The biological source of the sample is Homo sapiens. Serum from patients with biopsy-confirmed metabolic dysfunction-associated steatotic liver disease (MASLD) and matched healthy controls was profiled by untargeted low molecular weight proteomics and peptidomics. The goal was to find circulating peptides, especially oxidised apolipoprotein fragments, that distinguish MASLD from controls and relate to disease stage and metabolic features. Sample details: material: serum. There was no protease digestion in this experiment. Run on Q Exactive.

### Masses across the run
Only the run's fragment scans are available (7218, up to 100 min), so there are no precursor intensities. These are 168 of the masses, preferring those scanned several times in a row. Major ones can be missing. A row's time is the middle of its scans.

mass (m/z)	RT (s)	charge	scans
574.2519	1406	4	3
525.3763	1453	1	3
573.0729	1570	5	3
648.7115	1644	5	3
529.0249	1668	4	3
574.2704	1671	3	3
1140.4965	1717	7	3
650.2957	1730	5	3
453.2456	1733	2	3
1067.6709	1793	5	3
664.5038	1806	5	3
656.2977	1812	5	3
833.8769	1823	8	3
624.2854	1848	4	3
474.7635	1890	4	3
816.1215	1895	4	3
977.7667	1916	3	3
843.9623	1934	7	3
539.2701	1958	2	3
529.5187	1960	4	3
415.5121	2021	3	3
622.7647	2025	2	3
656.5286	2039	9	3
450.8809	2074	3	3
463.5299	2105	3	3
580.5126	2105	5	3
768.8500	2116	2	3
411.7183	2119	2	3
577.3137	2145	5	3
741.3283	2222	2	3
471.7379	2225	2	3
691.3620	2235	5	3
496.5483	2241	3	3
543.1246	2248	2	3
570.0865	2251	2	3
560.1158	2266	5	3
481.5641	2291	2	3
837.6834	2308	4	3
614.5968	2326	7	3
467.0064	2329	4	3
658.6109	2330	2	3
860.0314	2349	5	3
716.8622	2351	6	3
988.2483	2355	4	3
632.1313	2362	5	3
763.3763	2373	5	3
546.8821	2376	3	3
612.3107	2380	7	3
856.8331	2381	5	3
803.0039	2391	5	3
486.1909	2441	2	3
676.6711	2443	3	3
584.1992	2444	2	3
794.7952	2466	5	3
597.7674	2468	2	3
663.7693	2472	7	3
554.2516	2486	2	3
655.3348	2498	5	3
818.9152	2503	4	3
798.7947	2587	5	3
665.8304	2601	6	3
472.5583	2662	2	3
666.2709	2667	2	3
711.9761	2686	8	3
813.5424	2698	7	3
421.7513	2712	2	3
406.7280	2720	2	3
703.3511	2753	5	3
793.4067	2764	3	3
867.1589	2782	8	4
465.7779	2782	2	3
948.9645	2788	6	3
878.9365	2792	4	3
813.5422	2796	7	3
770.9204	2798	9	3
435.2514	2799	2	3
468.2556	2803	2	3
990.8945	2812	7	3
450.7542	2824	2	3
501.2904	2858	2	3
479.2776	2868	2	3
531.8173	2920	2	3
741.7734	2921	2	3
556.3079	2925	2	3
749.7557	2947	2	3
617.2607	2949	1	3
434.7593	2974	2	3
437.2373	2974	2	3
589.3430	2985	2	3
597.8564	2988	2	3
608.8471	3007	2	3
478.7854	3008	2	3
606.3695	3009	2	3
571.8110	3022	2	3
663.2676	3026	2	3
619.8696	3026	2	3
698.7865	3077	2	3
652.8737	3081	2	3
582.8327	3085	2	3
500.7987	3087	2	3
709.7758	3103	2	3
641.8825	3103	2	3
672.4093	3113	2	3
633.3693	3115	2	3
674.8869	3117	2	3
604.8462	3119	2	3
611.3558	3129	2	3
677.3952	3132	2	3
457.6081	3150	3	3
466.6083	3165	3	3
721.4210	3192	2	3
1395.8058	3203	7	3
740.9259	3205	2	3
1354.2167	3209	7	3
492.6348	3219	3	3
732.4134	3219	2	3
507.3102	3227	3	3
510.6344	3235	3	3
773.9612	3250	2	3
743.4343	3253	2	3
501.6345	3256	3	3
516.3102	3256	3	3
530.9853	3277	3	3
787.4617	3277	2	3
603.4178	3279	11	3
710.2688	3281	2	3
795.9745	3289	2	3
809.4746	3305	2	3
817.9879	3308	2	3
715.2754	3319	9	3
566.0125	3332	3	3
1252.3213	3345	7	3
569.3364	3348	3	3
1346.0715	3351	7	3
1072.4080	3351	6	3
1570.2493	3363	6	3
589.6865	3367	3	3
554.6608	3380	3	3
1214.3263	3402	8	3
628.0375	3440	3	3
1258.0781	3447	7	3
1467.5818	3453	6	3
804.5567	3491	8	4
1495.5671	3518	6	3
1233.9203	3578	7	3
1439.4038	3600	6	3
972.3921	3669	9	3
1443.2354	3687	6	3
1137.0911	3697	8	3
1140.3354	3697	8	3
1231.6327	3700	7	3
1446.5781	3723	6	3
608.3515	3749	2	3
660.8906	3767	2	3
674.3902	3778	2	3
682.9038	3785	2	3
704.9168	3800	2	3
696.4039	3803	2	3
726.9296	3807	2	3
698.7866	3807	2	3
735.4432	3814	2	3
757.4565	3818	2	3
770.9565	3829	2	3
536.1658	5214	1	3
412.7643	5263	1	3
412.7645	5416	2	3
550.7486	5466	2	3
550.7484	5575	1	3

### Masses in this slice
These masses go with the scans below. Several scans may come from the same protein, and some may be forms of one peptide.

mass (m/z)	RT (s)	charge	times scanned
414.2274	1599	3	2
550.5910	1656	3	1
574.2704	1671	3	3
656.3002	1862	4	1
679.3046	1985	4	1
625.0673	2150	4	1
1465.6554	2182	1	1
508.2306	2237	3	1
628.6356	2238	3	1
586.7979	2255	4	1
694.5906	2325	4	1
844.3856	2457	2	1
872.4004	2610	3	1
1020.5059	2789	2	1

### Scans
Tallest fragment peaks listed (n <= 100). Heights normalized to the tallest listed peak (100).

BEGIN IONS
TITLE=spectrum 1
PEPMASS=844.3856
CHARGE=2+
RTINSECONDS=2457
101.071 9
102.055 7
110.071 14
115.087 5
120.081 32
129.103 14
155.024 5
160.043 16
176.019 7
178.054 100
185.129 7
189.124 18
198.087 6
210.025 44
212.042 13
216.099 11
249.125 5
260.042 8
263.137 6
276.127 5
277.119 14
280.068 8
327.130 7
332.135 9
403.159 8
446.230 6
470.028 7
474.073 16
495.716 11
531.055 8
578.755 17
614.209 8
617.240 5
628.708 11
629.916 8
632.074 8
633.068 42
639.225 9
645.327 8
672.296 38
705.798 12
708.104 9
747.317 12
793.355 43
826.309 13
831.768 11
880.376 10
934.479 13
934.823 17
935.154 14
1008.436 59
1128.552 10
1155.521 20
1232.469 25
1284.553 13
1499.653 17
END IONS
Ions assigned:
* 189.124 = y2 +LG
* 793.355 = b7
* 880.376 = b8 +S
* 1008.436 = b9 +Q
* 1155.521 = b10 +F
* 1284.553 = b11 +E
* 1499.653 = b14 +GSA
* 495.716 = b9-H2O(2+)
* 705.798 = b13-H2O(2+)
* 198.087 = GSA-H2O internal
* 216.099 = GSA internal
* 101.071 = imm. Q
* 102.055 = imm. E
* 120.081 = imm. F
Call: DSGRDYVSQFEGSALG - 90%
Protein: Apolipoprotein A-I (APOA1, P02647)

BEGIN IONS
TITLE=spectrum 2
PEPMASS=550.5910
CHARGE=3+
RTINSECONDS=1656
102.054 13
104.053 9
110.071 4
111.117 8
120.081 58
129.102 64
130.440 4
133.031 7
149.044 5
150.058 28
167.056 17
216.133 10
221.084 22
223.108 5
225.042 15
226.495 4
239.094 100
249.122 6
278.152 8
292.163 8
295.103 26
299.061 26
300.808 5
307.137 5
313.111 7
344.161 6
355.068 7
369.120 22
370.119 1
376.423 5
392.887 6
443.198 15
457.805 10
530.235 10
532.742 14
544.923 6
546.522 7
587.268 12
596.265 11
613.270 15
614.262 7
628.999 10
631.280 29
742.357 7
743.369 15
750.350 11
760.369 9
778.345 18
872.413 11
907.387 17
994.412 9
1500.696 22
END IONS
Ions assigned:
* 150.058 = y1 +M
* 278.152 = y2 +K
* 743.369 = y6
* 872.413 = y7 +E
* 443.198 = b4
* 530.235 = b5 +S
* 631.280 = b6 +T
* 778.345 = b7 +F
* 907.387 = b8 +E
* 994.412 = b9 +S
* 1500.696 = b13
* 613.270 = b6-H2O
* 614.262 = b6-NH3
* 307.137 = b6-H2O(2+)
* 596.265 = b11-H2O(2+)
* 742.357 = b13-NH3(2+)
* 750.350 = a7
* 544.923 = precursor-NH3(3+)
* 102.054 = imm. E
* 104.053 = imm. M
* 120.081 = imm. F
Call: NRGDSTFESKSYKM - 99%
Protein: Fibrinogen alpha chain (FGA, P02671)

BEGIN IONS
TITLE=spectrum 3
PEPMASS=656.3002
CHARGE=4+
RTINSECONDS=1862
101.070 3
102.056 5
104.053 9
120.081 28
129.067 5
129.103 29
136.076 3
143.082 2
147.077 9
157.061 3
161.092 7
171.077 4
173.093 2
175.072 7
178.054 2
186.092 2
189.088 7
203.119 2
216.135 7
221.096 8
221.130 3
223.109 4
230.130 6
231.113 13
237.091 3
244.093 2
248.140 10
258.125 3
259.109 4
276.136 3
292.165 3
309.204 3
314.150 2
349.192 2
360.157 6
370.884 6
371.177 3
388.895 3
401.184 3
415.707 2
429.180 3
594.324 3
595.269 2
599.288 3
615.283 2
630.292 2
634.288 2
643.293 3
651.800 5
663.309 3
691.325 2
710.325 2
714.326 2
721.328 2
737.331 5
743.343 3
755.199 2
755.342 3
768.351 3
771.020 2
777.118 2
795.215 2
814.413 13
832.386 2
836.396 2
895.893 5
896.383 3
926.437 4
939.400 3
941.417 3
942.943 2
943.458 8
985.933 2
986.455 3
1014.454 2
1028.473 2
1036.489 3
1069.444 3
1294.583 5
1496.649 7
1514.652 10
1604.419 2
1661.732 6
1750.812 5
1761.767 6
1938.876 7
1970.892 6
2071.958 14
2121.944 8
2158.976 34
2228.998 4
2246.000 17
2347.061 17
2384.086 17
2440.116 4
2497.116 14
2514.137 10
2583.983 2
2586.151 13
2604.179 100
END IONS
Ions assigned:
* 221.096 = y2 +MA
* 349.192 = y3 +K
* 599.288 = y5 +SY
* 814.413 = y7 +SK
* 943.458 = y8 +E
* 1970.892 = y17
* 985.933 = y17(2+)
* 2071.958 = y18 +T
* 1036.489 = y18(2+)
* 691.325 = y18(3+)
* 2158.976 = y19 +S
* 2246.000 = y20 +S
* 2347.061 = y21 +T
* 276.136 = b2 +QF
* 615.283 = b11(2+)
* 926.437 = y8-NH3
* 2228.998 = y20-NH3
* 258.125 = b2-H2O
* 259.109 = b2-NH3
* 360.157 = b3-NH3
* 634.288 = b6-H2O
* 721.328 = b7-H2O
* 1514.652 = b14-H2O
* 1661.732 = b15-H2O
* 895.893 = b16-H2O(2+)
* 896.383 = b16-NH3(2+)
* 939.400 = b17-H2O(2+)
* 2384.086 = b21-H2O
* 101.070 = a1
* 248.140 = a2
* 651.800 = precursor-H2O(4+)
* 102.056 = imm. E
* 104.053 = imm. M
* 120.081 = imm. F
* 136.076 = imm. Y
Call: QFTSSTSYNRGDSTFESKSYKMA - 99%
Protein: Fibrinogen alpha chain (FGA, P02671)

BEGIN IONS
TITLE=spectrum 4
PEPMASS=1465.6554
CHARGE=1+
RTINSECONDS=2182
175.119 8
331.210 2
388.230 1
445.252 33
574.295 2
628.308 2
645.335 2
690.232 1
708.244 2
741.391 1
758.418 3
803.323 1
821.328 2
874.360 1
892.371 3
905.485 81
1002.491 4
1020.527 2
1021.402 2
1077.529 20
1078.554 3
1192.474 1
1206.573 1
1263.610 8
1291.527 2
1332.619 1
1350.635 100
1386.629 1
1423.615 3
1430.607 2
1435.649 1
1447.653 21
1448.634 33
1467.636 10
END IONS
Ions assigned:
* 175.119 = y1 +R
* 331.210 = y3 +GV
* 388.230 = y4 +G
* 445.252 = y5 +G
* 574.295 = y6 +E
* 645.335 = y7 +A
* 758.418 = y8 +L
* 905.485 = y9 +F
* 1020.527 = y10 +D
* 1077.529 = y11 +G
* 1206.573 = y12 +E
* 1263.610 = y13 +G
* 1350.635 = y14 +S
* 708.244 = b7
* 821.328 = b8 +L
* 892.371 = b9 +A
* 1021.402 = b10 +E
* 1192.474 = b13 +GGG
* 1291.527 = b14 +V
* 628.308 = y7-NH3
* 741.391 = y8-NH3
* 1002.491 = y10-H2O
* 1332.619 = y14-H2O
* 690.232 = b7-H2O
* 803.323 = b8-H2O
* 874.360 = b9-H2O
* 1447.653 = precursor-H2O
* 1448.634 = precursor-NH3
Call: DSGEGDFLAEGGGVR - 99%
Protein: Fibrinogen alpha chain (FGA, P02671)

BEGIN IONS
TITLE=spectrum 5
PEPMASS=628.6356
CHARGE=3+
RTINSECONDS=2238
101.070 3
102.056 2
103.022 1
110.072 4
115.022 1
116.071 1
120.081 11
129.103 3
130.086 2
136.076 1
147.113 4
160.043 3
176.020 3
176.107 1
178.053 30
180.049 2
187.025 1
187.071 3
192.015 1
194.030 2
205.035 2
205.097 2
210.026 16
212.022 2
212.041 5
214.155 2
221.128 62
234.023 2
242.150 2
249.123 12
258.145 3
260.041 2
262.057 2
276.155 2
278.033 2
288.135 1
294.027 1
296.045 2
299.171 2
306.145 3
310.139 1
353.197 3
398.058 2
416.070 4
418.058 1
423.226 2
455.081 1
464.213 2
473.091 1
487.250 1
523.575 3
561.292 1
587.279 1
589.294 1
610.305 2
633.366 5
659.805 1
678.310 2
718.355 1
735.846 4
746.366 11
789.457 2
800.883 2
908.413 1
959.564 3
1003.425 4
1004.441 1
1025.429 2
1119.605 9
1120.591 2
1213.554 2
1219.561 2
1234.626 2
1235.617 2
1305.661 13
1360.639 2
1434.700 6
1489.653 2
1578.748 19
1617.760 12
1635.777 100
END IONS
Ions assigned:
* 147.113 = y1 +K
* 276.155 = y2 +E
* 423.226 = y3 +F
* 633.366 = y5 +PL
* 789.457 = y6 +R
* 959.564 = y8 +GL
* 1119.605 = y9 +C[Carbamidomethyl]
* 1234.626 = y10 +D
* 1305.661 = y11 +A
* 1434.700 = y12 +E
* 746.366 = y13(2+) +G
* 1578.748 = y14 +S
* 1635.777 = y15 +G
* 249.123 = b2 +TF
* 306.145 = b3 +G
* 129.103 = y1-H2O
* 130.086 = y1-NH3
* 258.145 = y2-H2O
* 1617.760 = y15-H2O
* 288.135 = b3-H2O
* 221.128 = a2
* 187.071 = GE internal
* 205.097 = FG internal
* 102.056 = imm. E
* 120.081 = imm. F
Call: TFGSGEADC[Carbamidomethyl]GLRPLFEK - 99%
Protein: Prothrombin (F2, P00734)

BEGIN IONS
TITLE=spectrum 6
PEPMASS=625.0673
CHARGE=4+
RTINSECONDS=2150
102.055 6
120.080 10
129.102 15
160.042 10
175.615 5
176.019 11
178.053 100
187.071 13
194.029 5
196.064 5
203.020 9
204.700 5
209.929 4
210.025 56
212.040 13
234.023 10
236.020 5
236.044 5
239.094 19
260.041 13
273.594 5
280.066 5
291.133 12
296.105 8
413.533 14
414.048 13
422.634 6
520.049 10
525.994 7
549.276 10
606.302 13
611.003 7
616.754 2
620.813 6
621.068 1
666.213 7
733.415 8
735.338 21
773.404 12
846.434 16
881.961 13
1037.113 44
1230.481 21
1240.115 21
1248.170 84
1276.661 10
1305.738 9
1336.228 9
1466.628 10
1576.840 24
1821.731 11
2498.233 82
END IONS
Ions assigned:
* 733.415 = y6
* 1576.840 = y13
* 846.434 = y14(2+) +D
* 881.961 = y15(2+) +A
* 549.276 = b5
* 606.302 = b6 +G
* 735.338 = b7 +E
* 620.813 = precursor-NH3(4+)
* 102.055 = imm. E
* 120.080 = imm. F
* 621.068 = precursor-NH3(4+) isotope
Call: RTFGSGEADC[Carbamidomethyl]GLRPLFEKKSLE - 90%
Protein: Prothrombin (F2, P00734)

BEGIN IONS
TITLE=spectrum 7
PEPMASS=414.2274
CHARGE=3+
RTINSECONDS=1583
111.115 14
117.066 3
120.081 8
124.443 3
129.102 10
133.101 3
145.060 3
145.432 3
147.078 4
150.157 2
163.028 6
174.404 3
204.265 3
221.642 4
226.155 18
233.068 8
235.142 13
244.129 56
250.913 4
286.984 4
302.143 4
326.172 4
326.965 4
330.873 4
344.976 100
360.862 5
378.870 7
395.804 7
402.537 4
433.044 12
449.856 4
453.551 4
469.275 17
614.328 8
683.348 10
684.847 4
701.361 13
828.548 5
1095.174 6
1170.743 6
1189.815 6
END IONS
Ions assigned:
* 147.078 = y1 +Q
* 244.129 = y2 +P
* 469.275 = y4 +PK
* 235.142 = y4(2+)
* 145.060 = b2 +SG
* 614.328 = b6
* 701.361 = b7 +S
* 683.348 = b7-H2O
* 117.066 = a2
* 120.081 = imm. F
Call: SGPKPFSAPKPQ - 99%
Protein: Adenylyl cyclase-associated protein 1 (CAP1, Q01518)

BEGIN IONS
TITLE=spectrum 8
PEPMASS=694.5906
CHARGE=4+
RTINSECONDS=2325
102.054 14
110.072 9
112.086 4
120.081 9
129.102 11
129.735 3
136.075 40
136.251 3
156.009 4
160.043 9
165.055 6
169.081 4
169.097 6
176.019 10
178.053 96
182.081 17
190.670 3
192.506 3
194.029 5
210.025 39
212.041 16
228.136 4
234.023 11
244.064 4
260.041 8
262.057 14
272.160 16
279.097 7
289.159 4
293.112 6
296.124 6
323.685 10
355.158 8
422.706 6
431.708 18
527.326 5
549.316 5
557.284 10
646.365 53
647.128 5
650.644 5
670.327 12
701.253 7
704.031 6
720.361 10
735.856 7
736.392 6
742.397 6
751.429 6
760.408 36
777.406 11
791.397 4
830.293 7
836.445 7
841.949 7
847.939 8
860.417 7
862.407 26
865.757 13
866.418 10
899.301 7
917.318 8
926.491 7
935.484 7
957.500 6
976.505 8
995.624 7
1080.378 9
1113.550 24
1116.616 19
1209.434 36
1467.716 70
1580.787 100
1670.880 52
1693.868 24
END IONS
Ions assigned:
* 182.081 = y1 +Y
* 296.124 = y2 +N
* 976.505 = b8
* 1113.550 = b9 +H
* 557.284 = b9(2+)
* 670.327 = b11(2+) +PE
* 1467.716 = b12 +Q
* 1580.787 = b13 +L
* 1693.868 = b14 +I
* 926.491 = b16(2+) +TG
* 279.097 = y2-NH3
* 272.160 = ITG internal
* 355.158 = PEQ internal
* 102.054 = imm. E
* 110.072 = imm. H
* 112.086 = imm. R-NH3
* 120.081 = imm. F
* 136.075 = imm. Y
Call: NGPYRQLFHPEQLITGKEDAANNY - 90%
Protein: Tubulin alpha-4A chain (TUBA4A, P68366)

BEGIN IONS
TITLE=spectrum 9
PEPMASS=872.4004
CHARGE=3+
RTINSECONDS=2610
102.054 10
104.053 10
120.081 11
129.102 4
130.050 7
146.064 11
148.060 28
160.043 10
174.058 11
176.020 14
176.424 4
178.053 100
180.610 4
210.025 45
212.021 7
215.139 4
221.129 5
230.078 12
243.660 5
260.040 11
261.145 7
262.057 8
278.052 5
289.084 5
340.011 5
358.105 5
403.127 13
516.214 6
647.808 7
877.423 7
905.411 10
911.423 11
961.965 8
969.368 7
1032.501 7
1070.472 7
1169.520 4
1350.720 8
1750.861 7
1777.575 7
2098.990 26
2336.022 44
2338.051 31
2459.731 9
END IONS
Ions assigned:
* 148.060 = y1 +E
* 261.145 = y2 +L
* 174.058 = b1 +[Acetyl]-M
* 289.084 = b2 +D
* 403.127 = b3 +N
* 516.214 = b4 +L
* 905.411 = b15(2+)
* 961.965 = b16(2+) +I
* 130.050 = y1-H2O
* 2338.051 = b20-NH3
* 1169.520 = b20-NH3(2+)
* 146.064 = a1
* 102.054 = imm. E
* 104.053 = imm. M
Call: [Acetyl]-MDNLSSEEIQQRAHQITDESLE - 90%
Protein: Synaptosomal-associated protein 23 (SNAP23, O00161)

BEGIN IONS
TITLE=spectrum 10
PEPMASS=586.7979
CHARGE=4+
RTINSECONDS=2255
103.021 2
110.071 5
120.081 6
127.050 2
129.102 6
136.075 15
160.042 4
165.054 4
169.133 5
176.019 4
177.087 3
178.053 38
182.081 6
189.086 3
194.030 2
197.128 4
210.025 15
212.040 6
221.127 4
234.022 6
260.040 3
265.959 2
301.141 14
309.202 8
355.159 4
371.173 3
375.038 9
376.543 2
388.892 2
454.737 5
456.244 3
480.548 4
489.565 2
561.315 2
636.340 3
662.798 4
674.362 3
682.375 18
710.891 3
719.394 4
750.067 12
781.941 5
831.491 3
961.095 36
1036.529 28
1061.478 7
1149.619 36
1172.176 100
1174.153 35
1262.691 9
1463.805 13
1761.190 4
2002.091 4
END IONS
Relative to scan 8, the neutral mass is about 431.17 Da lighter. Shared peaks include that scan's y1. Shifted by that mass, divided by the ion's charge: that scan's b9 to 682.375 (b5 here), b11(2+) to 454.737 (b7(2+) here), b12 to 1036.529 (b8 here), b13 to 1149.619 (b9 here), b14 to 1262.691 (b10 here).
Ions assigned:
* 182.081 = y1 +Y
* 682.375 = b5
* 454.737 = b7(2+) +PE
* 1036.529 = b8 +Q
* 1149.619 = b9 +L
* 1262.691 = b10 +I
* 710.891 = b12(2+) +TG
* 355.159 = PEQ internal
* 110.071 = imm. H
* 120.081 = imm. F
* 136.075 = imm. Y
Call: RQLFHPEQLITGKEDAANNY - 80%; RQIFHPEQLITGKEDAANNY - 10%
Protein: Tubulin alpha-4A chain (TUBA4A, P68366) (or a close relative)

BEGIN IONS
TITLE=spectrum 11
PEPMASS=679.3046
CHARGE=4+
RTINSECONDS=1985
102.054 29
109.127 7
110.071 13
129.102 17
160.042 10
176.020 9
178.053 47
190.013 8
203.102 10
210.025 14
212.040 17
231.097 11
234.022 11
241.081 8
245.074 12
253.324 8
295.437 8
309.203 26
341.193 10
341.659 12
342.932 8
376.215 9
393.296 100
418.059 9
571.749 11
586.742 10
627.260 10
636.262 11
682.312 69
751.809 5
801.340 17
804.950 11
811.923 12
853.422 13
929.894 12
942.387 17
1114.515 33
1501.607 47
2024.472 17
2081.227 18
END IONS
Ions assigned:
* 341.193 = y3 +KGH
* 682.312 = y6 +PED
* 341.659 = y6(2+)
* 942.387 = y8 +ME
* 571.749 = y10(2+) +AE
* 636.262 = y11(2+) +E
* 1501.607 = y13 +TE
* 929.894 = y16(2+) +EEV
* 1114.515 = b10
* 627.260 = y11-H2O(2+)
* 102.054 = imm. E
* 110.071 = imm. H
Call: AKAVLEEDEEVTEEAEMEPEDKGH - 90%
Protein: Tubulin beta-1 chain (TUBB1, Q9H4B7)

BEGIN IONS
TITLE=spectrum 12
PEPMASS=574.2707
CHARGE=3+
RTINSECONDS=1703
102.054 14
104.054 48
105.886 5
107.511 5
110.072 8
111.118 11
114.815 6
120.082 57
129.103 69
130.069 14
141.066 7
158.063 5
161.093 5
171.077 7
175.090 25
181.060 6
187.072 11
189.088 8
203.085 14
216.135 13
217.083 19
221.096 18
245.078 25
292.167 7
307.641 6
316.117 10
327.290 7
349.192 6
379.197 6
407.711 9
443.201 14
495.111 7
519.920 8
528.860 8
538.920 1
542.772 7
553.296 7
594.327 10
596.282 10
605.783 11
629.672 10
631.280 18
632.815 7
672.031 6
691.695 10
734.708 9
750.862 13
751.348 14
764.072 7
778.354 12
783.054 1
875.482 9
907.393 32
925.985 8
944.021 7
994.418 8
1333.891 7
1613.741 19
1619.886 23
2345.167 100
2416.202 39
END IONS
Relative to scan 2, this peptide measures about 71.04 Da heavier. Shared peaks include that scan's b4, b6, b7, b8 and b9. Shifted by that mass: scan 2's y1 to 221.096 (y2 here), y2 to 349.192 (y3 here).
Ions assigned:
* 221.096 = y2 +MA
* 349.192 = y3 +K
* 407.711 = y7(2+)
* 443.201 = b4
* 631.280 = b6 +ST
* 778.354 = b7 +F
* 907.393 = b8 +E
* 994.418 = b9 +S
* 750.862 = b13(2+)
* 203.085 = y2-H2O
* 1613.741 = b14-H2O
* 379.197 = KSY internal
* 102.054 = imm. E
* 104.054 = imm. M
* 120.082 = imm. F
Call: NRGDSTFESKSYKMA - 99%
Protein: Fibrinogen alpha chain (FGA, P02671)

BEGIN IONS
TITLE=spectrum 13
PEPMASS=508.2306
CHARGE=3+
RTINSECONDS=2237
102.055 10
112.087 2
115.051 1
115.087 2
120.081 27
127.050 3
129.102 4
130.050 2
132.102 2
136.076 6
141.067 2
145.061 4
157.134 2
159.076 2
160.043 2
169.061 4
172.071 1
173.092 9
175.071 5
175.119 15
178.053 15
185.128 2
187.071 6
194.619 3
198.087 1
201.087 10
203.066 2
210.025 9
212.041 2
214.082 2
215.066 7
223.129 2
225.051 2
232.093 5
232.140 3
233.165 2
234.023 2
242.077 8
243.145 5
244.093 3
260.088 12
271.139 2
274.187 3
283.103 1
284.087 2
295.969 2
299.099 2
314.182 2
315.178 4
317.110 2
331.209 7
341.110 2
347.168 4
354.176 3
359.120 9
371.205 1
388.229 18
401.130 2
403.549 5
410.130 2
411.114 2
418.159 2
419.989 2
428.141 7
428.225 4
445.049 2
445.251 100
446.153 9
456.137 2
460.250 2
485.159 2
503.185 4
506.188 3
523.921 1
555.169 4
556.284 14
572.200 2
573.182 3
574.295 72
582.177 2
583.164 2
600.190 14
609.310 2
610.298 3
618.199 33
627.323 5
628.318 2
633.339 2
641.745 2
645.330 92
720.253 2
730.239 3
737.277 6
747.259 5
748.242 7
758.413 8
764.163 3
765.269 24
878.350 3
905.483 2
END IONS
Against scan 4, the neutral mass is about 57.02 Da heavier. Moved by the same mass: scan 4's y1 to 232.140 (y2 here), y3 to 388.229 (y4 here), y4 to 445.251 (y5 here).
Ions assigned:
* 232.140 = y2 +RG
* 331.209 = y3 +V
* 388.229 = y4 +G
* 194.619 = y4(2+)
* 445.251 = y5 +G
* 223.129 = y5(2+)
* 203.066 = b2 +DS
* 260.088 = b3 +G
* 446.153 = b5 +EG
* 314.182 = y3-NH3
* 371.205 = y4-NH3
* 428.225 = y5-NH3
* 242.077 = b3-H2O
* 428.141 = b5-H2O
* 175.071 = a2
* 232.093 = a3
* 418.159 = a5
* 172.071 = GGG internal
* 244.093 = GEG internal
* 271.139 = GGGV internal
* 359.120 = GEGD internal
* 102.055 = imm. E
* 112.087 = imm. R-NH3
* 120.081 = imm. F
Call: DSGEGDFLAEGGGVRG - 55%; DSGEGDFLAGEGGVRG - 30%
Protein: Fibrinogen alpha chain (FGA, P02671), if the peptide is right

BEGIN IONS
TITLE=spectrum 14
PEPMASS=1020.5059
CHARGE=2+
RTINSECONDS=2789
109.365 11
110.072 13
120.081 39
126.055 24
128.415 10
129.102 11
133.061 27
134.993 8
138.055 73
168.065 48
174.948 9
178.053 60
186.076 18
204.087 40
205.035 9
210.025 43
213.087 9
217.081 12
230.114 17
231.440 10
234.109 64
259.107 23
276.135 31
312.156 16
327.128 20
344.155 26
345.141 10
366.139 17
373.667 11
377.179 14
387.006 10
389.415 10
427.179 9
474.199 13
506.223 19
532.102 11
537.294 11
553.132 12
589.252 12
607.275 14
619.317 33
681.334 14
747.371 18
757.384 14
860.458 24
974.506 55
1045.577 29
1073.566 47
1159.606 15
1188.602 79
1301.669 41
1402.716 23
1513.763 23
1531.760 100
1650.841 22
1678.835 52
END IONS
Ions assigned:
* 133.061 = y1 +N
* 234.109 = y2 +T
* 619.317 = b5
* 747.371 = b7 +GA
* 860.458 = b8 +L
* 974.506 = b9 +N
* 1073.566 = b10 +V
* 537.294 = b10(2+)
* 1188.602 = b11 +D
* 1301.669 = b12 +L
* 1402.716 = b13 +T
* 1531.760 = b14 +E
* 1678.835 = b15 +F
* 217.081 = y2-NH3
* 344.155 = y3-H2O
* 345.141 = y3-NH3
* 1513.763 = b14-H2O
* 757.384 = b14-H2O(2+)
* 1045.577 = a10
* 1650.841 = a15
* 230.114 = QT internal
* 276.135 = FQ internal
* 377.179 = FQT internal
* 506.223 = TEFQ internal
* 120.081 = imm. F
Call: SLRFDGALNVDLTEFQTN - 99%
Protein: Tubulin alpha-4A chain (TUBA4A, P68366) (or a close relative)

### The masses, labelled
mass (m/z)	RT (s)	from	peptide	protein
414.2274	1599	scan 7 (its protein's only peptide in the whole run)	SGPKPFSAPKPQ	CAP1 (rests on one peptide)
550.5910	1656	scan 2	NRGDSTFESKSYKM	FGA
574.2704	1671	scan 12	NRGDSTFESKSYKMA	FGA
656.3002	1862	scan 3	QFTSSTSYNRGDSTFESKSYKMA	FGA
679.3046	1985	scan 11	AKAVLEEDEEVTEEAEMEPEDKGH	TUBB1
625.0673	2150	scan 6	RTFGSGEADC[Carbamidomethyl]GLRPLFEKKSLE	F2
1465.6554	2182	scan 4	DSGEGDFLAEGGGVR	FGA
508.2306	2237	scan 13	DSGEGDFLAEGGGVRG (uncertain)	FGA, if the peptide is right
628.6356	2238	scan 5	TFGSGEADC[Carbamidomethyl]GLRPLFEK	F2
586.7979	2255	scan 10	RQLFHPEQLITGKEDAANNY (I or L uncertain)	TUBA4A (or a close relative)
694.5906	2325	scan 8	NGPYRQLFHPEQLITGKEDAANNY	TUBA4A
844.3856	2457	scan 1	DSGRDYVSQFEGSALG	APOA1
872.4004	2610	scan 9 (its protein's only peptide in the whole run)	[Acetyl]-MDNLSSEEIQQRAHQITDESLE	SNAP23 (rests on one peptide)
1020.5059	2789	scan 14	SLRFDGALNVDLTEFQTN	TUBA4A (or a close relative)

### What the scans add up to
- Scans 2, 3, 4 and 12: 4 peptides of Fibrinogen alpha chain (FGA, P02671). These scans cover residues 21-35 and 582-604 of its 866 residues. Scan 13 may belong here too.
- Scans 5 and 6: 2 peptides of Prothrombin (F2, P00734). These scans cover residues 327-348 of its 622 residues.
- Scans 8, 10 and 14: 3 peptides of Tubulin alpha-4A chain (TUBA4A, P68366). These scans cover residues 80-103 and 241-258 of its 448 residues. 2 of the peptides could also come from a close relative.